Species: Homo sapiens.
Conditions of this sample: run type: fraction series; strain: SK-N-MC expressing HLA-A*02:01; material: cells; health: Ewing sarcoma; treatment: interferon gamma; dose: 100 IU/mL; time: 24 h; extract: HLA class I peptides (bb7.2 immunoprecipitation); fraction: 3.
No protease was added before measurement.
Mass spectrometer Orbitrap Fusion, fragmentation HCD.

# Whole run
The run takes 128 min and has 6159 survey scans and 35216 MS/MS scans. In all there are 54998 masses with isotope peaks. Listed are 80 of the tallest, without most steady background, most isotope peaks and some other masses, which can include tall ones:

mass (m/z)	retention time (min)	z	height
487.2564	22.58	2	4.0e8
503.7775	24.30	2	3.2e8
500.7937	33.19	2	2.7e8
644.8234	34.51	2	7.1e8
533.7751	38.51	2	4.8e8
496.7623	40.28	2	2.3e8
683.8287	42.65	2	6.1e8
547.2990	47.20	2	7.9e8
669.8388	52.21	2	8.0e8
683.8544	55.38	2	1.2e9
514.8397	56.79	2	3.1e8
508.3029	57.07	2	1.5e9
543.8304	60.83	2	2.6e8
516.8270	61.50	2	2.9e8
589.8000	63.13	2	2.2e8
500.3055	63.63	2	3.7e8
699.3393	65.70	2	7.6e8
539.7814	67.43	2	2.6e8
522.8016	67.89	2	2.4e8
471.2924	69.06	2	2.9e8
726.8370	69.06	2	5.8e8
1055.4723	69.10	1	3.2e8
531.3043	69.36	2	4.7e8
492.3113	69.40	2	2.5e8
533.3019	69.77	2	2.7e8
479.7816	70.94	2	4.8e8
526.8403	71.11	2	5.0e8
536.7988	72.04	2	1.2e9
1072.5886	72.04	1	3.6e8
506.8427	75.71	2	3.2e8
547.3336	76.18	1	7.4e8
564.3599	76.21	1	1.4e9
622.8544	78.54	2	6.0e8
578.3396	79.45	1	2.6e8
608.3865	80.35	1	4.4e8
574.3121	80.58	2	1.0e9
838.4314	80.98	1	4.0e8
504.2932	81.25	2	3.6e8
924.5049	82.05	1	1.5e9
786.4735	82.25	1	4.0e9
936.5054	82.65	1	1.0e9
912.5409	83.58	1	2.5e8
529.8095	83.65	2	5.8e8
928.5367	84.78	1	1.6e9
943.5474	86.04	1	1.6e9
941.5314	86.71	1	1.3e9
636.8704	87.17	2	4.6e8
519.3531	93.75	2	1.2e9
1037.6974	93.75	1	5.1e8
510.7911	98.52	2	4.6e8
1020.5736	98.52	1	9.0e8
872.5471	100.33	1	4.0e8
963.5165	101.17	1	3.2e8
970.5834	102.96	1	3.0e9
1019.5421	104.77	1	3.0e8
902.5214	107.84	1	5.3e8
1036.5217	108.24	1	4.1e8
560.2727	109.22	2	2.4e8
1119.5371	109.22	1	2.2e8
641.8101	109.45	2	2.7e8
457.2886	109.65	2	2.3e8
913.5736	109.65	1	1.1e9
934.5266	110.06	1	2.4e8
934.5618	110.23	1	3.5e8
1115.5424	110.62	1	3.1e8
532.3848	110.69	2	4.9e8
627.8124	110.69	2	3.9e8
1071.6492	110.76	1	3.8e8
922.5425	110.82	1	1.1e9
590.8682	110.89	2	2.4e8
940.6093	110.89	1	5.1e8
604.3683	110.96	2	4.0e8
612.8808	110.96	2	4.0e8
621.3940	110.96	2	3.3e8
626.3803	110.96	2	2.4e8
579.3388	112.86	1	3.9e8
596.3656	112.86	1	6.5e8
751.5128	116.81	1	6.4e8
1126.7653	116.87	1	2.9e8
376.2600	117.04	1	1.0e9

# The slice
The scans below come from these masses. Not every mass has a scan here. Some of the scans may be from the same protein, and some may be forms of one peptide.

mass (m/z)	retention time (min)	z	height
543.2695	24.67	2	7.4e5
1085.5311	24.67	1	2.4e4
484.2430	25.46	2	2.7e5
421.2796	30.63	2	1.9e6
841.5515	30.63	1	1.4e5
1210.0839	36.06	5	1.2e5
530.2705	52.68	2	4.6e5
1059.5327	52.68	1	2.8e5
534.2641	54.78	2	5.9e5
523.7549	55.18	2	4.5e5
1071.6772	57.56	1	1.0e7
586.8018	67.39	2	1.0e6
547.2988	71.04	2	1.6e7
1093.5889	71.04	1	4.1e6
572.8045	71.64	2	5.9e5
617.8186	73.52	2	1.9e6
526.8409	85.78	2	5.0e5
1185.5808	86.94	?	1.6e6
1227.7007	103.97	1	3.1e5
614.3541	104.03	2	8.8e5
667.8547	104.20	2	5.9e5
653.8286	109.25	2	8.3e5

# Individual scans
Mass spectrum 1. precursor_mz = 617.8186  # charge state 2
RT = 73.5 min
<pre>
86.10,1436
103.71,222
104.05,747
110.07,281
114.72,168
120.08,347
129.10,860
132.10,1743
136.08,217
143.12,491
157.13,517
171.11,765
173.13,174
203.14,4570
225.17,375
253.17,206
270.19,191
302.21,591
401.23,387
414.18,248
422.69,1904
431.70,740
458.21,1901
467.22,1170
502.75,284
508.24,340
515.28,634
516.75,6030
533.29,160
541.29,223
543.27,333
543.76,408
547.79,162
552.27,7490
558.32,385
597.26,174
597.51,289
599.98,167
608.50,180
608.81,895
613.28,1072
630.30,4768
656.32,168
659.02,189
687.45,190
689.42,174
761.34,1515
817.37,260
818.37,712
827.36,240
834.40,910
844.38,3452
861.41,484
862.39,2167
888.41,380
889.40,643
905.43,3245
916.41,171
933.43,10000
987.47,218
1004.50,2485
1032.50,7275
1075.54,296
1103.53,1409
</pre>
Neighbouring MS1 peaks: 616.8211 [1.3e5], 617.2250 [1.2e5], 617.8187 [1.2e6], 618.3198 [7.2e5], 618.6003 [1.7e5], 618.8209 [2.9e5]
Ranked matches:
#1 RLMNDMTAVAL: confident
Protein: Heat shock protein 105 kDa (HSPH1, Q92598)
Fragment ions:
<pre>
86.10,1436 [imm. L/I]
103.71,222 [n/a]
104.05,747 [imm. M]
110.07,281 [n/a]
114.72,168 [n/a]
120.08,347 [n/a]
129.10,860 [n/a]
132.10,1743 [y1]
136.08,217 [n/a]
143.12,491 [int. AV-CO]
157.13,517 [n/a]
171.11,765 [int. AV]
173.13,174 [n/a]
203.14,4570 [y2]
225.17,375 [n/a]
253.17,206 [b2-NH3]
270.19,191 [b2]
302.21,591 [y3]
401.23,387 [b3]
414.18,248 [n/a]
422.69,1904 [b7-H2O²⁺]
431.70,740 [b7²⁺]
458.21,1901 [b8-H2O²⁺]
467.22,1170 [b8²⁺]
502.75,284 [n/a]
508.24,340 [b9-NH3²⁺]
515.28,634 [b4]
516.75,6030 [b9²⁺]
533.29,160 [n/a]
541.29,223 [n/a]
543.27,333 [b10-H2O²⁺]
543.76,408 [b10-NH3²⁺]
547.79,162 [n/a]
552.27,7490 [b10²⁺]
558.32,385 [n/a]
597.26,174 [n/a]
597.51,289 [n/a]
599.98,167 [n/a]
608.50,180 [n/a]
608.81,895 [parent-H2O²⁺]
613.28,1072 [b5-NH3]
630.30,4768 [b5]
656.32,168 [n/a]
659.02,189 [n/a]
687.45,190 [n/a]
689.42,174 [n/a]
761.34,1515 [b6]
817.37,260 [y8-NH3]
818.37,712 [n/a]
827.36,240 [n/a]
834.40,910 [y8]
844.38,3452 [b7-H2O]
861.41,484 [n/a]
862.39,2167 [b7]
888.41,380 [n/a]
889.40,643 [n/a]
905.43,3245 [a8]
916.41,171 [b8-NH3]
933.43,10000 [b8]
987.47,218 [n/a]
1004.50,2485 [a9]
1032.50,7275 [b9]
1075.54,296 [a10]
1103.53,1409 [b10]
</pre>

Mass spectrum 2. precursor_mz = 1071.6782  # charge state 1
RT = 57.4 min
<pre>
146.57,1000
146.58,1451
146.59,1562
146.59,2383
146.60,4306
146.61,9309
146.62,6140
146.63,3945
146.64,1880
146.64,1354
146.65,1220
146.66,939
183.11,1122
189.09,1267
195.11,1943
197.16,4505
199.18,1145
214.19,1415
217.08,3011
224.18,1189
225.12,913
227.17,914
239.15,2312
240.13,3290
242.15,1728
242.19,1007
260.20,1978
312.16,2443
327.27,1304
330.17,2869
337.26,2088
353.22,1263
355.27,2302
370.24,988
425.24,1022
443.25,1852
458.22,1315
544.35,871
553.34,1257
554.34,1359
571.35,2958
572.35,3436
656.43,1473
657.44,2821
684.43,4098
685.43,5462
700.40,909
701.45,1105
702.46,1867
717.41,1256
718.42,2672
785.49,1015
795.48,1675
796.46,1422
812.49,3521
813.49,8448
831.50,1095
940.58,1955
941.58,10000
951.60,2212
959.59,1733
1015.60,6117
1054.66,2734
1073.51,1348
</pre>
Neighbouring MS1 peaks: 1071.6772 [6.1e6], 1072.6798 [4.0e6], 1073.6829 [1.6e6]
Ranked matches:
#1 LSELKIQKI: likely
#2 KLISELQKL: unlikely
Fragment ions for the leading candidate:
<pre>
146.57,1000 [n/a]
146.58,1451 [n/a]
146.59,1562 [n/a]
146.59,2383 [n/a]
146.60,4306 [n/a]
146.61,9309 [n/a]
146.62,6140 [n/a]
146.63,3945 [n/a]
146.64,1880 [n/a]
146.64,1354 [n/a]
146.65,1220 [n/a]
146.66,939 [n/a]
183.11,1122 [n/a]
189.09,1267 [n/a]
195.11,1943 [n/a]
197.16,4505 [n/a]
199.18,1145 [n/a]
214.19,1415 [n/a]
217.08,3011 [n/a]
224.18,1189 [n/a]
225.12,913 [n/a]
227.17,914 [n/a]
239.15,2312 [n/a]
240.13,3290 [n/a]
242.15,1728 [n/a]
242.19,1007 [y2-H2O]
260.20,1978 [y2]
312.16,2443 [n/a]
327.27,1304 [n/a]
330.17,2869 [b3]
337.26,2088 [n/a]
353.22,1263 [n/a]
355.27,2302 [int. LKI]
370.24,988 [y3-H2O]
425.24,1022 [b4-H2O]
443.25,1852 [b4]
458.22,1315 [n/a]
544.35,871 [n/a]
553.34,1257 [b5-H2O]
554.34,1359 [n/a]
571.35,2958 [b5]
572.35,3436 [n/a]
656.43,1473 [a6]
657.44,2821 [n/a]
684.43,4098 [b6]
685.43,5462 [n/a]
700.40,909 [n/a]
701.45,1105 [n/a]
702.46,1867 [n/a]
717.41,1256 [n/a]
718.42,2672 [n/a]
785.49,1015 [n/a]
795.48,1675 [n/a]
796.46,1422 [n/a]
812.49,3521 [b7]
813.49,8448 [n/a]
831.50,1095 [n/a]
940.58,1955 [b8]
941.58,10000 [n/a]
951.60,2212 [n/a]
959.59,1733 [n/a]
1015.60,6117 [n/a]
1054.66,2734 [n/a]
1073.51,1348 [n/a]
</pre>

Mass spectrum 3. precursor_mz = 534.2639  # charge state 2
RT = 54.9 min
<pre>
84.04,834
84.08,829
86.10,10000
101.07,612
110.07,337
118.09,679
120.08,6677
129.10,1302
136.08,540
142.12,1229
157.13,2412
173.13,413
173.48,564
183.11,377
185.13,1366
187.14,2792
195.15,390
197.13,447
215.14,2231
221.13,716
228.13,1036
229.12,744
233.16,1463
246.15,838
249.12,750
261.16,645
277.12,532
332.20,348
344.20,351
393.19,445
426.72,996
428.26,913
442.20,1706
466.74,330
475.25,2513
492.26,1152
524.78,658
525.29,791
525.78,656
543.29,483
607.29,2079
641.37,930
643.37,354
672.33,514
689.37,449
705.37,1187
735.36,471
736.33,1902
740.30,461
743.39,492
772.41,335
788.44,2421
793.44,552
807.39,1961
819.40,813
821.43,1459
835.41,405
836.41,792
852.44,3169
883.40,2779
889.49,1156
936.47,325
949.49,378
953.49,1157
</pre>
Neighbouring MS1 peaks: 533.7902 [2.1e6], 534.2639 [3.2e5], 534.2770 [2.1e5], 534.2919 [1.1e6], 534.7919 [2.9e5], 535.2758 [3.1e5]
Ranked matches:
#1 ALFEDVRAM[+15.9949]: confident
Protein: Coiled-coil domain-containing protein 184 (CCDC184, Q52MB2)
Fragment ions:
<pre>
84.04,834 [imm. E-H2O]
84.08,829 [n/a]
86.10,10000 [imm. L/I]
101.07,612 [n/a]
110.07,337 [n/a]
118.09,679 [n/a]
120.08,6677 [imm. F]
129.10,1302 [n/a]
136.08,540 [n/a]
142.12,1229 [n/a]
157.13,2412 [a2]
173.13,413 [n/a]
173.48,564 [n/a]
183.11,377 [n/a]
185.13,1366 [b2]
187.14,2792 [n/a]
195.15,390 [n/a]
197.13,447 [n/a]
215.14,2231 [n/a]
221.13,716 [n/a]
228.13,1036 [n/a]
229.12,744 [n/a]
233.16,1463 [n/a]
246.15,838 [n/a]
249.12,750 [n/a]
261.16,645 [n/a]
277.12,532 [n/a]
332.20,348 [b3]
344.20,351 [n/a]
393.19,445 [y3]
426.72,996 [n/a]
428.26,913 [y4-CH4SO]
442.20,1706 [y7²⁺]
466.74,330 [n/a]
475.25,2513 [n/a]
492.26,1152 [y4]
524.78,658 [n/a]
525.29,791 [n/a]
525.78,656 [n/a]
543.29,483 [y5-CH4SO]
607.29,2079 [y5]
641.37,930 [n/a]
643.37,354 [n/a]
672.33,514 [y6-CH4SO]
689.37,449 [n/a]
705.37,1187 [n/a]
735.36,471 [n/a]
736.33,1902 [y6]
740.30,461 [n/a]
743.39,492 [n/a]
772.41,335 [n/a]
788.44,2421 [n/a]
793.44,552 [n/a]
807.39,1961 [n/a]
819.40,813 [y7-CH4SO]
821.43,1459 [n/a]
835.41,405 [n/a]
836.41,792 [n/a]
852.44,3169 [n/a]
883.40,2779 [y7]
889.49,1156 [n/a]
936.47,325 [n/a]
949.49,378 [n/a]
953.49,1157 [n/a]
</pre>
Looks chimeric with: ITFGRM[+15.9949]VQV (2+, m/z 533.79): y1 118.09, b2 215.14, y2 246.15, y6 705.37, b7 821.43, y7 852.44, b8 949.49, y8 953.49

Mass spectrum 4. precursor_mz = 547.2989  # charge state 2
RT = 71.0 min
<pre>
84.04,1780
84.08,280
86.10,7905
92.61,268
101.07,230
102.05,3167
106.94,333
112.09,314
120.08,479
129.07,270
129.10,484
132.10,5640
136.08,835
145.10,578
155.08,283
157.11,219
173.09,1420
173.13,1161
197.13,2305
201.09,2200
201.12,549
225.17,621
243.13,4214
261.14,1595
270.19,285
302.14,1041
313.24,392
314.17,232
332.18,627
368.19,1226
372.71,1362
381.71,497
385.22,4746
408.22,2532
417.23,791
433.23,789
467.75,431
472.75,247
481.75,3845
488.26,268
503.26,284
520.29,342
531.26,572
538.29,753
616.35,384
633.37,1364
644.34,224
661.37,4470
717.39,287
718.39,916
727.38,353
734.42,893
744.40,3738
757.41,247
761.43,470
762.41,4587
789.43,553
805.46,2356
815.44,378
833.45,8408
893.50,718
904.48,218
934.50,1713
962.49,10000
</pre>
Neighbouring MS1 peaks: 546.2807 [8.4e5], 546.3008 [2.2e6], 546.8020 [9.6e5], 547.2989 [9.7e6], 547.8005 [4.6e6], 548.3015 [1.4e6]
Ranked matches:
#1 RLDYITAEI: confident
Protein: Prefoldin subunit 6 (PFDN6, O15212)
Fragment ions:
<pre>
84.04,1780 [imm. E-H2O]
84.08,280 [n/a]
86.10,7905 [imm. L/I]
92.61,268 [n/a]
101.07,230 [n/a]
102.05,3167 [imm. E]
106.94,333 [n/a]
112.09,314 [imm. R-NH3]
120.08,479 [n/a]
129.07,270 [n/a]
129.10,484 [n/a]
132.10,5640 [y1]
136.08,835 [imm. Y]
145.10,578 [int. TA-CO]
155.08,283 [int. TA-H2O]
157.11,219 [n/a]
173.09,1420 [int. TA]
173.13,1161 [n/a]
197.13,2305 [n/a]
201.09,2200 [int. AE]
201.12,549 [n/a]
225.17,621 [n/a]
243.13,4214 [y2-H2O]
261.14,1595 [y2]
270.19,285 [b2]
302.14,1041 [int. TAE]
313.24,392 [n/a]
314.17,232 [y3-H2O]
332.18,627 [y3]
368.19,1226 [b3-NH3]
372.71,1362 [b6-H2O²⁺]
381.71,497 [b6²⁺]
385.22,4746 [b3]
408.22,2532 [b7-H2O²⁺]
417.23,791 [b7²⁺]
433.23,789 [y4]
467.75,431 [n/a]
472.75,247 [b8-H2O²⁺]
481.75,3845 [b8²⁺]
488.26,268 [n/a]
503.26,284 [n/a]
520.29,342 [n/a]
531.26,572 [b4-NH3]
538.29,753 [parent-H2O²⁺]
616.35,384 [n/a]
633.37,1364 [a5]
644.34,224 [b5-NH3]
661.37,4470 [b5]
717.39,287 [n/a]
718.39,916 [n/a]
727.38,353 [n/a]
734.42,893 [a6]
744.40,3738 [b6-H2O]
757.41,247 [n/a]
761.43,470 [n/a]
762.41,4587 [b6]
789.43,553 [n/a]
805.46,2356 [a7]
815.44,378 [b7-H2O]
833.45,8408 [b7]
893.50,718 [n/a]
904.48,218 [n/a]
934.50,1713 [a8]
962.49,10000 [b8]
</pre>

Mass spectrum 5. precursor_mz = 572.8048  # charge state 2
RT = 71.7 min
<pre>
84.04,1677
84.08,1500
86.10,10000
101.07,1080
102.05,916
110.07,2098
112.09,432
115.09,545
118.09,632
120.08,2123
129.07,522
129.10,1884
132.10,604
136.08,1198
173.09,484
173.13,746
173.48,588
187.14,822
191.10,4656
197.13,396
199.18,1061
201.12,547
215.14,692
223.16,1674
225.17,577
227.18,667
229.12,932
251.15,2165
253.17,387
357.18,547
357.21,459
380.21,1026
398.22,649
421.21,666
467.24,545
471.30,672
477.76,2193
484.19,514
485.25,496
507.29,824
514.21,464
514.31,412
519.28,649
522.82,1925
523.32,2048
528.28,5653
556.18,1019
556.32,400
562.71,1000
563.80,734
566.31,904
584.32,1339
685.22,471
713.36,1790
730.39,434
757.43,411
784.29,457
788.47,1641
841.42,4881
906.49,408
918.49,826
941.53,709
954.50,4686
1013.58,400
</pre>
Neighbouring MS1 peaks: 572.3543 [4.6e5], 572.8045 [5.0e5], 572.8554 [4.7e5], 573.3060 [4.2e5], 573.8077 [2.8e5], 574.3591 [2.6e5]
Ranked matches:
#1 HLFSVEQITA: confident
Protein: Heat shock protein 105 kDa (HSPH1, Q92598)
Fragment ions:
<pre>
84.04,1677 [imm. E-H2O]
84.08,1500 [n/a]
86.10,10000 [imm. L/I]
101.07,1080 [imm. Q]
102.05,916 [imm. E]
110.07,2098 [imm. H]
112.09,432 [n/a]
115.09,545 [n/a]
118.09,632 [n/a]
120.08,2123 [imm. F]
129.07,522 [n/a]
129.10,1884 [n/a]
132.10,604 [n/a]
136.08,1198 [n/a]
173.09,484 [y2-H2O]
173.13,746 [n/a]
173.48,588 [n/a]
187.14,822 [int. IT-CO]
191.10,4656 [y2]
197.13,396 [int. IT-H2O]
199.18,1061 [n/a]
201.12,547 [int. VE-CO]
215.14,692 [int. IT]
223.16,1674 [a2]
225.17,577 [n/a]
227.18,667 [n/a]
229.12,932 [int. VE]
251.15,2165 [b2]
253.17,387 [n/a]
357.18,547 [b6²⁺]
357.21,459 [n/a]
380.21,1026 [b3-H2O]
398.22,649 [b3]
421.21,666 [b7²⁺]
467.24,545 [b4-H2O]
471.30,672 [n/a]
477.76,2193 [b8²⁺]
484.19,514 [n/a]
485.25,496 [b4]
507.29,824 [n/a]
514.21,464 [n/a]
514.31,412 [n/a]
519.28,649 [b9-H2O²⁺]
522.82,1925 [n/a]
523.32,2048 [n/a]
528.28,5653 [b9²⁺]
556.18,1019 [n/a]
556.32,400 [a5]
562.71,1000 [n/a]
563.80,734 [parent-H2O²⁺]
566.31,904 [b5-H2O]
584.32,1339 [b5]
685.22,471 [n/a]
713.36,1790 [b6]
730.39,434 [n/a]
757.43,411 [n/a]
784.29,457 [n/a]
788.47,1641 [n/a]
841.42,4881 [b7]
906.49,408 [n/a]
918.49,826 [n/a]
941.53,709 [n/a]
954.50,4686 [b8]
1013.58,400 [n/a]
</pre>

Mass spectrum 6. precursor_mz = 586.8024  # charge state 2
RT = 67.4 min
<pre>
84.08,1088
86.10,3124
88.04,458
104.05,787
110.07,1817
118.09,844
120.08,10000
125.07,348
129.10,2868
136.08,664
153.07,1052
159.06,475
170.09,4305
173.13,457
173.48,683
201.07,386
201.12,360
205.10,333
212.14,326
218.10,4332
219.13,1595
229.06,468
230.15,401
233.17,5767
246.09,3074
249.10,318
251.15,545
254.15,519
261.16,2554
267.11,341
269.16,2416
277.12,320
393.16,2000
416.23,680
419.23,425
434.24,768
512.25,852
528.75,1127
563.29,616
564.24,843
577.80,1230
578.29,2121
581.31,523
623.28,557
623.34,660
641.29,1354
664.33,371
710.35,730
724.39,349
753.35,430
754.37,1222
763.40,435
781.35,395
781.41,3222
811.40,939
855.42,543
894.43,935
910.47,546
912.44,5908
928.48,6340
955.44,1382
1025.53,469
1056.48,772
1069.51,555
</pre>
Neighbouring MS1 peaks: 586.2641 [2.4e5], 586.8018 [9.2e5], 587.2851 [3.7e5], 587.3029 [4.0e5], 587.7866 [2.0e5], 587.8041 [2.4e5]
Ranked matches:
#1 FLGTLENEHL: confident
Protein: Protein FAM193A (FAM193A, P78312)
Fragment ions:
<pre>
84.08,1088 [n/a]
86.10,3124 [imm. L/I]
88.04,458 [n/a]
104.05,787 [n/a]
110.07,1817 [imm. H]
118.09,844 [n/a]
120.08,10000 [imm. F]
125.07,348 [n/a]
129.10,2868 [n/a]
136.08,664 [n/a]
153.07,1052 [n/a]
159.06,475 [n/a]
170.09,4305 [n/a]
173.13,457 [n/a]
173.48,683 [n/a]
201.07,386 [n/a]
201.12,360 [n/a]
205.10,333 [n/a]
212.14,326 [n/a]
218.10,4332 [n/a]
219.13,1595 [n/a]
229.06,468 [n/a]
230.15,401 [n/a]
233.17,5767 [a2]
246.09,3074 [n/a]
249.10,318 [int. EH-H2O]
251.15,545 [y2-H2O]
254.15,519 [n/a]
261.16,2554 [b2]
267.11,341 [int. EH]
269.16,2416 [y2]
277.12,320 [n/a]
393.16,2000 [n/a]
416.23,680 [n/a]
419.23,425 [b4]
434.24,768 [n/a]
512.25,852 [y4]
528.75,1127 [n/a]
563.29,616 [n/a]
564.24,843 [n/a]
577.80,1230 [parent-H2O²⁺]
578.29,2121 [parent-NH3²⁺]
581.31,523 [n/a]
623.28,557 [y5-H2O]
623.34,660 [n/a]
641.29,1354 [y5]
664.33,371 [n/a]
710.35,730 [n/a]
724.39,349 [n/a]
753.35,430 [n/a]
754.37,1222 [y6]
763.40,435 [n/a]
781.35,395 [n/a]
781.41,3222 [n/a]
811.40,939 [n/a]
855.42,543 [y7]
894.43,935 [y8-H2O]
910.47,546 [n/a]
912.44,5908 [y8]
928.48,6340 [n/a]
955.44,1382 [n/a]
1025.53,469 [y9]
1056.48,772 [n/a]
1069.51,555 [n/a]
</pre>
Looks chimeric with: NMFGTKFETV (2+, m/z 587.28): y1 118.09, y2 219.13, b2 246.09, b3 393.16, y5 623.34, y6 724.39, y7 781.41, y8 928.48, b8 955.44, b9 1056.48

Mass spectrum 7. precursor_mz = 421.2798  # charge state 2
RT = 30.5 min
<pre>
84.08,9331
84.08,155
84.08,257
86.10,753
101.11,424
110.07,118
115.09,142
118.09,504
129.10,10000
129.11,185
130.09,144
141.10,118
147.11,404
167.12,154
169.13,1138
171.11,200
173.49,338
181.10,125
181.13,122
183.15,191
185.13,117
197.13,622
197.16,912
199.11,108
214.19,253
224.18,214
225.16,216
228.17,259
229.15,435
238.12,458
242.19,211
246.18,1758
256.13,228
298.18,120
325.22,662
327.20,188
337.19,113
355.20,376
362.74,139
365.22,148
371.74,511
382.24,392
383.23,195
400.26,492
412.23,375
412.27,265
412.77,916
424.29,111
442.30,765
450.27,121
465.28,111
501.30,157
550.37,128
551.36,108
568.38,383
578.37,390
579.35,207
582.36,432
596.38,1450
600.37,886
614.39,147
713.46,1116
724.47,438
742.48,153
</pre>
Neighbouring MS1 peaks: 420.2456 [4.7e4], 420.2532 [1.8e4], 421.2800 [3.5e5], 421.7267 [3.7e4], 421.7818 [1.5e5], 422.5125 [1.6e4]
Ranked matches:
#1 KIGTPVKV: confident
Protein: Heat shock protein 105 kDa (HSPH1, Q92598)
Fragment ions:
<pre>
84.08,9331 [imm. K-NH3]
84.08,155 [n/a]
84.08,257 [n/a]
86.10,753 [imm. L/I]
101.11,424 [a1]
110.07,118 [n/a]
115.09,142 [n/a]
118.09,504 [y1]
129.10,10000 [n/a]
129.11,185 [n/a]
130.09,144 [n/a]
141.10,118 [n/a]
147.11,404 [n/a]
167.12,154 [n/a]
169.13,1138 [n/a]
171.11,200 [n/a]
173.49,338 [n/a]
181.10,125 [n/a]
181.13,122 [n/a]
183.15,191 [n/a]
185.13,117 [n/a]
197.13,622 [n/a]
197.16,912 [n/a]
199.11,108 [n/a]
214.19,253 [a2]
224.18,214 [b2-H2O]
225.16,216 [b2-NH3]
228.17,259 [y2-H2O]
229.15,435 [y2-NH3]
238.12,458 [int. GTP-H2O]
242.19,211 [b2]
246.18,1758 [y2]
256.13,228 [int. GTP]
298.18,120 [int. TPV]
325.22,662 [int. PVK]
327.20,188 [n/a]
337.19,113 [n/a]
355.20,376 [int. GTPV]
362.74,139 [b7²⁺]
365.22,148 [n/a]
371.74,511 [n/a]
382.24,392 [b4-H2O]
383.23,195 [b4-NH3]
400.26,492 [b4]
412.23,375 [n/a]
412.27,265 [parent-H2O²⁺]
412.77,916 [parent-NH3²⁺]
424.29,111 [y4-H2O]
442.30,765 [y4]
450.27,121 [n/a]
465.28,111 [n/a]
501.30,157 [n/a]
550.37,128 [n/a]
551.36,108 [n/a]
568.38,383 [a6]
578.37,390 [b6-H2O]
579.35,207 [b6-NH3]
582.36,432 [y6-H2O]
596.38,1450 [b6]
600.37,886 [y6]
614.39,147 [n/a]
713.46,1116 [y7]
724.47,438 [b7]
742.48,153 [n/a]
</pre>

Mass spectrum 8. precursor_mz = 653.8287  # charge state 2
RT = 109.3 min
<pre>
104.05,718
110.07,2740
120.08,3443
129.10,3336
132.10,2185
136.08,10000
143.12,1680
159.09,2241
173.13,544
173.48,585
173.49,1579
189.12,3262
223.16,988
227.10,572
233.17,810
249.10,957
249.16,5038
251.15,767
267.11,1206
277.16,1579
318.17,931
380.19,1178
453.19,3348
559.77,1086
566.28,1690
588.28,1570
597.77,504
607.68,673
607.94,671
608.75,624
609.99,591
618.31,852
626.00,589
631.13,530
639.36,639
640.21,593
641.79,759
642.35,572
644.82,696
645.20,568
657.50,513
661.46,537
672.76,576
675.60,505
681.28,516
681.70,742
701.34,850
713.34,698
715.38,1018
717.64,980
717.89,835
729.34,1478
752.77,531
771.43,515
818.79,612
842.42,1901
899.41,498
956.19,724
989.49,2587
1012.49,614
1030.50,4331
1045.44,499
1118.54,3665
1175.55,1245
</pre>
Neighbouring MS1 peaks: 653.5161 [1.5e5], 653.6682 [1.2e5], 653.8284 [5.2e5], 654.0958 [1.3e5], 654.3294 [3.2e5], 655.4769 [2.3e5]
Ranked matches:
#1 YLWEHIFEGL: confident
Protein: Ribitol-5-phosphate xylosyltransferase 1 (RXYLT1, Q9Y2B1)
Fragment ions:
<pre>
104.05,718 [n/a]
110.07,2740 [imm. H]
120.08,3443 [imm. F]
129.10,3336 [n/a]
132.10,2185 [y1]
136.08,10000 [imm. Y]
143.12,1680 [n/a]
159.09,2241 [imm. W]
173.13,544 [n/a]
173.48,585 [n/a]
173.49,1579 [n/a]
189.12,3262 [y2]
223.16,988 [int. HI-CO]
227.10,572 [n/a]
233.17,810 [n/a]
249.10,957 [int. EH-H2O]
249.16,5038 [a2]
251.15,767 [int. HI]
267.11,1206 [int. EH]
277.16,1579 [b2]
318.17,931 [y3]
380.19,1178 [int. EHI]
453.19,3348 [int. WEH]
559.77,1086 [b8²⁺]
566.28,1690 [int. LWEH]
588.28,1570 [b9²⁺]
597.77,504 [n/a]
607.68,673 [n/a]
607.94,671 [n/a]
608.75,624 [n/a]
609.99,591 [n/a]
618.31,852 [n/a]
626.00,589 [n/a]
631.13,530 [n/a]
639.36,639 [n/a]
640.21,593 [n/a]
641.79,759 [n/a]
642.35,572 [n/a]
644.82,696 [parent-H2O²⁺]
645.20,568 [n/a]
657.50,513 [n/a]
661.46,537 [n/a]
672.76,576 [n/a]
675.60,505 [n/a]
681.28,516 [n/a]
681.70,742 [n/a]
701.34,850 [a5]
713.34,698 [n/a]
715.38,1018 [y6]
717.64,980 [n/a]
717.89,835 [n/a]
729.34,1478 [b5]
752.77,531 [n/a]
771.43,515 [n/a]
818.79,612 [n/a]
842.42,1901 [b6]
899.41,498 [n/a]
956.19,724 [n/a]
989.49,2587 [b7]
1012.49,614 [y8-H2O]
1030.50,4331 [y8]
1045.44,499 [n/a]
1118.54,3665 [b8]
1175.55,1245 [b9]
</pre>

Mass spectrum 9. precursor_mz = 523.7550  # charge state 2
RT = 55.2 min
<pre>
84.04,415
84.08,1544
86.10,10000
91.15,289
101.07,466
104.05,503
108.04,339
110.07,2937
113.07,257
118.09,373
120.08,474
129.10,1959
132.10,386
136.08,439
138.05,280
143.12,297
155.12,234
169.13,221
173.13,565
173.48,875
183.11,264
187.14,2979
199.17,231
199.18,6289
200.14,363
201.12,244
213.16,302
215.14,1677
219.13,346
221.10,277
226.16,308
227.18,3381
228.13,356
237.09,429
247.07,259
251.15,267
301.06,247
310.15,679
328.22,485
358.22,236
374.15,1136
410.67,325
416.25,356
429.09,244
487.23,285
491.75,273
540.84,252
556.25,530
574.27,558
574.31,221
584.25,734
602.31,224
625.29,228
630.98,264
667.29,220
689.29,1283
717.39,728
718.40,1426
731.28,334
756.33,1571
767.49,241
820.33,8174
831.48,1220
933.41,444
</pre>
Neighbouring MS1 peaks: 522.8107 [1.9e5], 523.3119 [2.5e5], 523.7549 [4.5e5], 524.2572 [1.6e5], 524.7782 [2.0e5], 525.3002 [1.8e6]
Ranked matches:
#1 LIMDSLHM[+15.9949]A: confident
Protein: Mitofusin-2 (MFN2, O95140)
Fragment ions:
<pre>
84.04,415 [n/a]
84.08,1544 [n/a]
86.10,10000 [imm. L/I]
91.15,289 [n/a]
101.07,466 [n/a]
104.05,503 [imm. M]
108.04,339 [n/a]
110.07,2937 [imm. H]
113.07,257 [n/a]
118.09,373 [n/a]
120.08,474 [n/a]
129.10,1959 [n/a]
132.10,386 [n/a]
136.08,439 [n/a]
138.05,280 [n/a]
143.12,297 [n/a]
155.12,234 [n/a]
169.13,221 [n/a]
173.13,565 [int. SL-CO]
173.48,875 [n/a]
183.11,264 [int. SL-H2O]
187.14,2979 [n/a]
199.17,231 [n/a]
199.18,6289 [a2]
200.14,363 [n/a]
201.12,244 [int. SL]
213.16,302 [n/a]
215.14,1677 [n/a]
219.13,346 [n/a]
221.10,277 [n/a]
226.16,308 [n/a]
227.18,3381 [b2]
228.13,356 [n/a]
237.09,429 [y2]
247.07,259 [int. MD]
251.15,267 [int. LH]
301.06,247 [n/a]
310.15,679 [y3-CH4SO]
328.22,485 [n/a]
358.22,236 [b3]
374.15,1136 [y3]
410.67,325 [y7²⁺]
416.25,356 [n/a]
429.09,244 [n/a]
487.23,285 [y4]
491.75,273 [parent-CH4SO²⁺]
540.84,252 [n/a]
556.25,530 [y5-H2O]
574.27,558 [y5]
574.31,221 [n/a]
584.25,734 [n/a]
602.31,224 [n/a]
625.29,228 [y6-CH4SO]
630.98,264 [n/a]
667.29,220 [n/a]
689.29,1283 [y6]
717.39,728 [n/a]
718.40,1426 [n/a]
731.28,334 [n/a]
756.33,1571 [y7-CH4SO]
767.49,241 [n/a]
820.33,8174 [y7]
831.48,1220 [n/a]
933.41,444 [y8]
</pre>

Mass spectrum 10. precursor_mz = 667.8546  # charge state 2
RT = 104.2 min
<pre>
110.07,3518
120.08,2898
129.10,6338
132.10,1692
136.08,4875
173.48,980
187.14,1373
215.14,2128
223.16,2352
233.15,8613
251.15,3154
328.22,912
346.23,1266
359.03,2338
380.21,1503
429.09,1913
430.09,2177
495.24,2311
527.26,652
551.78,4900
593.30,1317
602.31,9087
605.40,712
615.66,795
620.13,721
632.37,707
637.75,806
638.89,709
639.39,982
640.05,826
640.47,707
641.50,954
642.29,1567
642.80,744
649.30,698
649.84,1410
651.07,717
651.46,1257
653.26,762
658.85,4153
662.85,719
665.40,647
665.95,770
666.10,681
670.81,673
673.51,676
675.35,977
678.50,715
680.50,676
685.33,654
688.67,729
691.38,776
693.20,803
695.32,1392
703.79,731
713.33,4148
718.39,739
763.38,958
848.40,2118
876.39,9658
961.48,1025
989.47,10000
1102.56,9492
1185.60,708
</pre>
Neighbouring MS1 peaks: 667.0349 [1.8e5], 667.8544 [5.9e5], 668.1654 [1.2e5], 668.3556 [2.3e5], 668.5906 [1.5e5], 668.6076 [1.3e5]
Ranked matches:
#1 HLFEDAYLLTL: confident
Protein: Histone H3-like centromeric protein A (CENPA, P49450)
Fragment ions:
<pre>
110.07,3518 [imm. H]
120.08,2898 [imm. F]
129.10,6338 [n/a]
132.10,1692 [y1]
136.08,4875 [imm. Y]
173.48,980 [n/a]
187.14,1373 [n/a]
215.14,2128 [y2-H2O]
223.16,2352 [a2]
233.15,8613 [y2]
251.15,3154 [b2]
328.22,912 [y3-H2O]
346.23,1266 [y3]
359.03,2338 [n/a]
380.21,1503 [b3-H2O]
429.09,1913 [n/a]
430.09,2177 [n/a]
495.24,2311 [b8²⁺]
527.26,652 [b4]
551.78,4900 [b9²⁺]
593.30,1317 [b10-H2O²⁺]
602.31,9087 [b10²⁺]
605.40,712 [n/a]
615.66,795 [n/a]
620.13,721 [n/a]
632.37,707 [n/a]
637.75,806 [n/a]
638.89,709 [n/a]
639.39,982 [n/a]
640.05,826 [n/a]
640.47,707 [n/a]
641.50,954 [n/a]
642.29,1567 [b5]
642.80,744 [n/a]
649.30,698 [n/a]
649.84,1410 [n/a]
651.07,717 [n/a]
651.46,1257 [n/a]
653.26,762 [n/a]
658.85,4153 [parent-H2O²⁺]
662.85,719 [n/a]
665.40,647 [n/a]
665.95,770 [n/a]
666.10,681 [n/a]
670.81,673 [n/a]
673.51,676 [n/a]
675.35,977 [n/a]
678.50,715 [n/a]
680.50,676 [n/a]
685.33,654 [a6]
688.67,729 [n/a]
691.38,776 [n/a]
693.20,803 [n/a]
695.32,1392 [b6-H2O]
703.79,731 [n/a]
713.33,4148 [b6]
718.39,739 [n/a]
763.38,958 [n/a]
848.40,2118 [a7]
876.39,9658 [b7]
961.48,1025 [a8]
989.47,10000 [b8]
1102.56,9492 [b9]
1185.60,708 [b10-H2O]
</pre>

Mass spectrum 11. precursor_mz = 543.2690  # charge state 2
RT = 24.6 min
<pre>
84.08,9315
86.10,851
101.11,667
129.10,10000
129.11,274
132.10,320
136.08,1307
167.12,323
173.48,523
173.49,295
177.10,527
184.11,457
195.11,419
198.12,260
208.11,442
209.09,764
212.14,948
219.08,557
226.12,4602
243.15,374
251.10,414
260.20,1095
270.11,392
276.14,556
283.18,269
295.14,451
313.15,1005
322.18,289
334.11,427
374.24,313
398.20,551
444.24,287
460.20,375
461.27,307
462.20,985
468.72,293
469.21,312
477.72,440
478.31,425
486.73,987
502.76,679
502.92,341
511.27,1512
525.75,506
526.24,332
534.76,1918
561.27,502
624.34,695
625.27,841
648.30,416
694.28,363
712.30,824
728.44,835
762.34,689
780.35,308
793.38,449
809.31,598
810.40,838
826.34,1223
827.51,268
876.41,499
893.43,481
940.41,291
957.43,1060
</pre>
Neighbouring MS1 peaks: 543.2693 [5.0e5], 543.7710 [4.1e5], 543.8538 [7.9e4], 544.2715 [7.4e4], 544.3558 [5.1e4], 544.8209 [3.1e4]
Ranked matches:
#1 KM[+15.9949]ADYSNKL: confident
Protein: Pyruvate dehydrogenase phosphatase regulatory subunit, mitochondrial (PDPR, Q8NCN5)
Fragment ions:
<pre>
84.08,9315 [imm. K-NH3]
86.10,851 [imm. L/I]
101.11,667 [a1]
129.10,10000 [n/a]
129.11,274 [n/a]
132.10,320 [y1]
136.08,1307 [imm. Y]
167.12,323 [n/a]
173.48,523 [n/a]
173.49,295 [n/a]
177.10,527 [n/a]
184.11,457 [n/a]
195.11,419 [n/a]
198.12,260 [n/a]
208.11,442 [n/a]
209.09,764 [n/a]
212.14,948 [b2-CH4SO]
219.08,557 [n/a]
226.12,4602 [n/a]
243.15,374 [n/a]
251.10,414 [n/a]
260.20,1095 [y2]
270.11,392 [n/a]
276.14,556 [b2]
283.18,269 [b3-CH4SO]
295.14,451 [n/a]
313.15,1005 [n/a]
322.18,289 [n/a]
334.11,427 [int. M[+15.9949]AD]
374.24,313 [y3]
398.20,551 [b4-CH4SO]
444.24,287 [y4-NH3]
460.20,375 [n/a]
461.27,307 [y4]
462.20,985 [b4]
468.72,293 [b8-H2O²⁺]
469.21,312 [b8-NH3²⁺]
477.72,440 [b8²⁺]
478.31,425 [n/a]
486.73,987 [n/a]
502.76,679 [n/a]
502.92,341 [n/a]
511.27,1512 [parent-CH4SO²⁺]
525.75,506 [n/a]
526.24,332 [n/a]
534.76,1918 [parent-NH3²⁺]
561.27,502 [b5-CH4SO]
624.34,695 [y5]
625.27,841 [b5]
648.30,416 [b6-CH4SO]
694.28,363 [b6-H2O]
712.30,824 [b6]
728.44,835 [n/a]
762.34,689 [b7-CH4SO]
780.35,308 [n/a]
793.38,449 [y7-NH3]
809.31,598 [b7-NH3]
810.40,838 [y7]
826.34,1223 [b7]
827.51,268 [n/a]
876.41,499 [n/a]
893.43,481 [y8-CH4SO]
940.41,291 [y8-NH3]
957.43,1060 [y8]
</pre>

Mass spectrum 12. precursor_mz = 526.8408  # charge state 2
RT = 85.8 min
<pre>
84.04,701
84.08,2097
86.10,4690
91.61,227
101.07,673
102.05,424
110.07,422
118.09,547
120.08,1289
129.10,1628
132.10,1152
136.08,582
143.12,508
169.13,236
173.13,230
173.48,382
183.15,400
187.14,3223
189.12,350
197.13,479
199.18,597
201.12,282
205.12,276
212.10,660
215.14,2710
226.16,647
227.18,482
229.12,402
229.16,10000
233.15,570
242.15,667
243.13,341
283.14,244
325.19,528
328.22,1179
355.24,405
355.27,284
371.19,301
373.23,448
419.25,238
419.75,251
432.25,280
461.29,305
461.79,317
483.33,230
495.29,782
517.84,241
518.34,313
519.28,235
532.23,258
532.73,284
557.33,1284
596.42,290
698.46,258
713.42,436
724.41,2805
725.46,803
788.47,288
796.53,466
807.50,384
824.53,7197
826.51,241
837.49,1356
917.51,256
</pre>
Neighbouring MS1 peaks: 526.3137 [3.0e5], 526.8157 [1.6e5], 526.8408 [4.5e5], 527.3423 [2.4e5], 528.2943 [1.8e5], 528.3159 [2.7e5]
Ranked matches:
#1 LLQKIEVPL: confident
Protein: Heat shock protein 105 kDa (HSPH1, Q92598)
Fragment ions:
<pre>
84.04,701 [imm. E-H2O]
84.08,2097 [imm. K-NH3]
86.10,4690 [imm. L/I]
91.61,227 [n/a]
101.07,673 [imm. Q]
102.05,424 [imm. E]
110.07,422 [n/a]
118.09,547 [n/a]
120.08,1289 [n/a]
129.10,1628 [n/a]
132.10,1152 [y1]
136.08,582 [n/a]
143.12,508 [n/a]
169.13,236 [int. VP-CO]
173.13,230 [n/a]
173.48,382 [n/a]
183.15,400 [n/a]
187.14,3223 [n/a]
189.12,350 [n/a]
197.13,479 [int. VP]
199.18,597 [a2]
201.12,282 [int. EV-CO]
205.12,276 [n/a]
212.10,660 [n/a]
215.14,2710 [int. IE-CO]
226.16,647 [n/a]
227.18,482 [b2]
229.12,402 [int. EV]
229.16,10000 [y2]
233.15,570 [n/a]
242.15,667 [int. LQ]
243.13,341 [int. IE]
283.14,244 [n/a]
325.19,528 [n/a]
328.22,1179 [y3]
355.24,405 [b3]
355.27,284 [n/a]
371.19,301 [n/a]
373.23,448 [n/a]
419.25,238 [n/a]
419.75,251 [n/a]
432.25,280 [n/a]
461.29,305 [b8²⁺]
461.79,317 [b8²⁺ iso1]
483.33,230 [b4]
495.29,782 [n/a]
517.84,241 [parent-H2O²⁺]
518.34,313 [parent-H2O²⁺ iso1]
519.28,235 [n/a]
532.23,258 [n/a]
532.73,284 [n/a]
557.33,1284 [n/a]
596.42,290 [b5]
698.46,258 [n/a]
713.42,436 [n/a]
724.41,2805 [n/a]
725.46,803 [b6]
788.47,288 [n/a]
796.53,466 [a7]
807.50,384 [b7-NH3]
824.53,7197 [b7]
826.51,241 [y7]
837.49,1356 [n/a]
917.51,256 [n/a]
</pre>

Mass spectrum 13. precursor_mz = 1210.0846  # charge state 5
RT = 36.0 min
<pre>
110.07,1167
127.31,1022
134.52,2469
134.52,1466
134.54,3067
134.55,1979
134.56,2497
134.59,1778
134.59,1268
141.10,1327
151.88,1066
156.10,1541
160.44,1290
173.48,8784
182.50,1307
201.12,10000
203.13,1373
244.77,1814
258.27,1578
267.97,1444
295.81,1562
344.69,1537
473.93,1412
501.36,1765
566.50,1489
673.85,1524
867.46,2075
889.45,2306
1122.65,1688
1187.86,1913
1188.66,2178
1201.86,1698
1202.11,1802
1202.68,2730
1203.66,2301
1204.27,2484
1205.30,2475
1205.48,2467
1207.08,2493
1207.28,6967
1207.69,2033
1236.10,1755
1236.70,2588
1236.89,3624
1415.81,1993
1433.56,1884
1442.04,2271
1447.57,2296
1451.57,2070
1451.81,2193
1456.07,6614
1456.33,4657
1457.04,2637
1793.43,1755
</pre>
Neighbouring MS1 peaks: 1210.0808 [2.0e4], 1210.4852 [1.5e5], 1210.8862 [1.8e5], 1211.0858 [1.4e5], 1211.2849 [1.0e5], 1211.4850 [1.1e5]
Ranked matches: none found

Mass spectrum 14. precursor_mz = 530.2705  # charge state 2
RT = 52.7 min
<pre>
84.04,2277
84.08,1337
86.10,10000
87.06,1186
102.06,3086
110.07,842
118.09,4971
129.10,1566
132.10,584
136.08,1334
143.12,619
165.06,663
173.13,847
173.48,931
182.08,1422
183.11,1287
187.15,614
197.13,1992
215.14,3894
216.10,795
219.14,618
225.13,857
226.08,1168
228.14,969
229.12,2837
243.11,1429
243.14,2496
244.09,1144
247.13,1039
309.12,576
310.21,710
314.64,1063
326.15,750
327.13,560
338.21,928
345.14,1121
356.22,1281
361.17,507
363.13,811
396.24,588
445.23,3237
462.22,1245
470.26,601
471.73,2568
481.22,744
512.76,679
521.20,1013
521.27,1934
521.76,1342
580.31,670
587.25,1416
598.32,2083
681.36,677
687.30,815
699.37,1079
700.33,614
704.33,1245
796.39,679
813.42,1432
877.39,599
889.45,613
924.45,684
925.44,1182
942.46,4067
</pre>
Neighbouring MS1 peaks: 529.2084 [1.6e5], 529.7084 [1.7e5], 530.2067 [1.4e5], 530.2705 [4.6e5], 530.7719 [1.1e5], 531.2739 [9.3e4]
Ranked matches:
#1 ELINQTNEV: confident
Protein: Telomere-associated protein RIF1 (RIF1, Q5UIP0)
Fragment ions:
<pre>
84.04,2277 [imm. E-H2O]
84.08,1337 [n/a]
86.10,10000 [imm. L/I]
87.06,1186 [imm. N]
102.06,3086 [a1]
110.07,842 [n/a]
118.09,4971 [y1]
129.10,1566 [n/a]
132.10,584 [n/a]
136.08,1334 [n/a]
143.12,619 [n/a]
165.06,663 [n/a]
173.13,847 [n/a]
173.48,931 [n/a]
182.08,1422 [n/a]
183.11,1287 [n/a]
187.15,614 [n/a]
197.13,1992 [n/a]
215.14,3894 [a2]
216.10,795 [int. TN]
219.14,618 [n/a]
225.13,857 [b2-H2O]
226.08,1168 [int. NE-H2O]
228.14,969 [int. IN]
229.12,2837 [y2-H2O]
243.11,1429 [int. NQ]
243.14,2496 [b2]
244.09,1144 [int. NE]
247.13,1039 [y2]
309.12,576 [n/a]
310.21,710 [n/a]
314.64,1063 [n/a]
326.15,750 [n/a]
327.13,560 [int. TNE-H2O]
338.21,928 [b3-H2O]
345.14,1121 [int. TNE]
356.22,1281 [b3]
361.17,507 [y3]
363.13,811 [n/a]
396.24,588 [n/a]
445.23,3237 [n/a]
462.22,1245 [y4]
470.26,601 [b4]
471.73,2568 [n/a]
481.22,744 [n/a]
512.76,679 [n/a]
521.20,1013 [n/a]
521.27,1934 [parent-H2O²⁺]
521.76,1342 [parent-NH3²⁺]
580.31,670 [b5-H2O]
587.25,1416 [n/a]
598.32,2083 [b5]
681.36,677 [b6-H2O]
687.30,815 [y6-NH3]
699.37,1079 [b6]
700.33,614 [n/a]
704.33,1245 [y6]
796.39,679 [b7-NH3]
813.42,1432 [b7]
877.39,599 [n/a]
889.45,613 [n/a]
924.45,684 [b8-H2O]
925.44,1182 [b8-NH3]
942.46,4067 [b8]
</pre>

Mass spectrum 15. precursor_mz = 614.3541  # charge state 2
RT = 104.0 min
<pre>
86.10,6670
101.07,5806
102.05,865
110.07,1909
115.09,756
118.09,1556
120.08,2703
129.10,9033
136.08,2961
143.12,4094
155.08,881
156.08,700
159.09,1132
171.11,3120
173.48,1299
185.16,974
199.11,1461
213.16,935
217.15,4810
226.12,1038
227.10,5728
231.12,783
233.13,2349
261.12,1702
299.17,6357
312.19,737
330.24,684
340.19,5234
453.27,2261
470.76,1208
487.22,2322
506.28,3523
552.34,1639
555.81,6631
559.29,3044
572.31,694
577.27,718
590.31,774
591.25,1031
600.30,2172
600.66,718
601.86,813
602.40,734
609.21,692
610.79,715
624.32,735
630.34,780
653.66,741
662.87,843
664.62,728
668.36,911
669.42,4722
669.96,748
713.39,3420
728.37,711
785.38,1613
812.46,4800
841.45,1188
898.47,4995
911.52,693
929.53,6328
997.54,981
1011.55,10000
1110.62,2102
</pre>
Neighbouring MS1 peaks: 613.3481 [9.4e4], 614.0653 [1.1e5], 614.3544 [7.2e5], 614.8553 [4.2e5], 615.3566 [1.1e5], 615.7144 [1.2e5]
Ranked matches:
#1 GLQPYPEILVV: confident
Protein: Receptor-interacting serine/threonine-protein kinase 2 (RIPK2, O43353)
Fragment ions:
<pre>
86.10,6670 [imm. L/I]
101.07,5806 [imm. Q]
102.05,865 [imm. E]
110.07,1909 [n/a]
115.09,756 [n/a]
118.09,1556 [y1]
120.08,2703 [n/a]
129.10,9033 [n/a]
136.08,2961 [imm. Y]
143.12,4094 [a2]
155.08,881 [n/a]
156.08,700 [n/a]
159.09,1132 [n/a]
171.11,3120 [b2]
173.48,1299 [n/a]
185.16,974 [int. LV-CO]
199.11,1461 [int. PE-CO]
213.16,935 [int. LV]
217.15,4810 [y2]
226.12,1038 [int. QP]
227.10,5728 [int. PE]
231.12,783 [n/a]
233.13,2349 [int. PY-CO]
261.12,1702 [int. PY]
299.17,6357 [b3]
312.19,737 [n/a]
330.24,684 [y3]
340.19,5234 [int. PEI]
453.27,2261 [int. PEIL]
470.76,1208 [n/a]
487.22,2322 [int. PYPE]
506.28,3523 [n/a]
552.34,1639 [int. PEILV]
555.81,6631 [n/a]
559.29,3044 [b5]
572.31,694 [n/a]
577.27,718 [n/a]
590.31,774 [n/a]
591.25,1031 [n/a]
600.30,2172 [int. PYPEI]
600.66,718 [n/a]
601.86,813 [n/a]
602.40,734 [n/a]
609.21,692 [n/a]
610.79,715 [n/a]
624.32,735 [n/a]
630.34,780 [n/a]
653.66,741 [n/a]
662.87,843 [n/a]
664.62,728 [n/a]
668.36,911 [n/a]
669.42,4722 [y6]
669.96,748 [n/a]
713.39,3420 [int. PYPEIL]
728.37,711 [n/a]
785.38,1613 [b7]
812.46,4800 [n/a]
841.45,1188 [n/a]
898.47,4995 [b8]
911.52,693 [y8-H2O]
929.53,6328 [y8]
997.54,981 [n/a]
1011.55,10000 [b9]
1110.62,2102 [b10]
</pre>

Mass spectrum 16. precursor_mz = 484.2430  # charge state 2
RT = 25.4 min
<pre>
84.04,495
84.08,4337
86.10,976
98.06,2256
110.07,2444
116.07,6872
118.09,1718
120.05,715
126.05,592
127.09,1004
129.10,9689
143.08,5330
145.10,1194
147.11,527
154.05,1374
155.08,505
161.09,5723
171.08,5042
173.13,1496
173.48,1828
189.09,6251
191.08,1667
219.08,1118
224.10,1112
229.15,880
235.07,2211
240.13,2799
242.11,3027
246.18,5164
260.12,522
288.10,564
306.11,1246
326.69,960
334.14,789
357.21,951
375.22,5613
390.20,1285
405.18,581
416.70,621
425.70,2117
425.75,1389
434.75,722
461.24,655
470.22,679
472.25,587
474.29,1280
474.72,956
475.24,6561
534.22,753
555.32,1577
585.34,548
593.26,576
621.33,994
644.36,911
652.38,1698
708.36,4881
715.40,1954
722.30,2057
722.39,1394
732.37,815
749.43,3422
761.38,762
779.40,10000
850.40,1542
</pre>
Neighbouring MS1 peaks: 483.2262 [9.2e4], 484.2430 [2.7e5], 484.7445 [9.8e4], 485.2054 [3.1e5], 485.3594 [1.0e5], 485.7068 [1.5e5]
Ranked matches:
#1 STASM[+15.9949]VEKV: confident
Protein: Heat shock protein 105 kDa (HSPH1, Q92598)
Fragment ions:
<pre>
84.04,495 [imm. E-H2O]
84.08,4337 [imm. K-NH3]
86.10,976 [n/a]
98.06,2256 [n/a]
110.07,2444 [n/a]
116.07,6872 [n/a]
118.09,1718 [y1]
120.05,715 [n/a]
126.05,592 [n/a]
127.09,1004 [n/a]
129.10,9689 [n/a]
143.08,5330 [n/a]
145.10,1194 [n/a]
147.11,527 [n/a]
154.05,1374 [n/a]
155.08,505 [n/a]
161.09,5723 [a2]
171.08,5042 [b2-H2O]
173.13,1496 [n/a]
173.48,1828 [n/a]
189.09,6251 [b2]
191.08,1667 [n/a]
219.08,1118 [n/a]
224.10,1112 [n/a]
229.15,880 [y2-NH3]
235.07,2211 [int. SM[+15.9949]]
240.13,2799 [n/a]
242.11,3027 [b3-H2O]
246.18,5164 [y2]
260.12,522 [b3]
288.10,564 [int. ASM[+15.9949]-H2O]
306.11,1246 [int. ASM[+15.9949]]
326.69,960 [n/a]
334.14,789 [int. SM[+15.9949]V]
357.21,951 [y3-H2O]
375.22,5613 [y3]
390.20,1285 [y7²⁺]
405.18,581 [int. ASM[+15.9949]V]
416.70,621 [b8-H2O²⁺]
425.70,2117 [b8²⁺]
425.75,1389 [n/a]
434.75,722 [n/a]
461.24,655 [n/a]
470.22,679 [n/a]
472.25,587 [n/a]
474.29,1280 [y4]
474.72,956 [n/a]
475.24,6561 [parent-H2O²⁺]
534.22,753 [n/a]
555.32,1577 [n/a]
585.34,548 [n/a]
593.26,576 [b6]
621.33,994 [y5]
644.36,911 [y6-CH4SO]
652.38,1698 [n/a]
708.36,4881 [y6]
715.40,1954 [y7-CH4SO]
722.30,2057 [b7]
722.39,1394 [n/a]
732.37,815 [n/a]
749.43,3422 [n/a]
761.38,762 [y7-H2O]
779.40,10000 [y7]
850.40,1542 [b8]
</pre>

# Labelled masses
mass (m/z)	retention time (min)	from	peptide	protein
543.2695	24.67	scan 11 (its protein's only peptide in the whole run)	KM[+15.9949]ADYSNKL	PDPR (rests on one peptide)
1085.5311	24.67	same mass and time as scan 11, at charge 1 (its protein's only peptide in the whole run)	KM[+15.9949]ADYSNKL	PDPR (rests on one peptide)
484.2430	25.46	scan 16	STASM[+15.9949]VEKV	HSPH1
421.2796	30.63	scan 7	KIGTPVKV	HSPH1
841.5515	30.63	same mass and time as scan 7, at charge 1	KIGTPVKV	HSPH1
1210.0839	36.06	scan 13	no label	-
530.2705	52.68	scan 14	ELINQTNEV	RIF1
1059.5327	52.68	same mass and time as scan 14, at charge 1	ELINQTNEV	RIF1
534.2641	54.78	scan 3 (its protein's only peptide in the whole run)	ALFEDVRAM[+15.9949]	CCDC184 (rests on one peptide)
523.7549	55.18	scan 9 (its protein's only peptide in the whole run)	LIMDSLHM[+15.9949]A	MFN2 (rests on one peptide)
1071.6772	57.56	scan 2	LSELKIQKI (uncertain)	-
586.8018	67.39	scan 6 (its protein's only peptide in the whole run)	FLGTLENEHL	FAM193A (rests on one peptide)
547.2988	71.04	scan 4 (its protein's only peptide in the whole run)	RLDYITAEI	PFDN6 (rests on one peptide)
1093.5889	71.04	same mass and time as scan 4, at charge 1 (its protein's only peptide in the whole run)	RLDYITAEI	PFDN6 (rests on one peptide)
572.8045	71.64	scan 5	HLFSVEQITA	HSPH1
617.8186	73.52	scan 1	RLMNDMTAVAL	HSPH1
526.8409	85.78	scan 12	LLQKIEVPL	HSPH1
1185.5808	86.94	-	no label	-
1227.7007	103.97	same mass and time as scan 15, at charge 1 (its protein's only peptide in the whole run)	GLQPYPEILVV	RIPK2 (rests on one peptide)
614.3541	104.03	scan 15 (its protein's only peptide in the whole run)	GLQPYPEILVV	RIPK2 (rests on one peptide)
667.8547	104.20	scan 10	HLFEDAYLLTL	CENPA
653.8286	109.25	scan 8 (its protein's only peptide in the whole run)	YLWEHIFEGL	RXYLT1 (rests on one peptide)

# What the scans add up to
- Scans 1, 5, 7, 12 and 16: 5 peptides of Heat shock protein 105 kDa (HSPH1, Q92598). These scans cover residues 110-119, 169-179, 313-321, 493-501 and 697-704 of its 858 residues.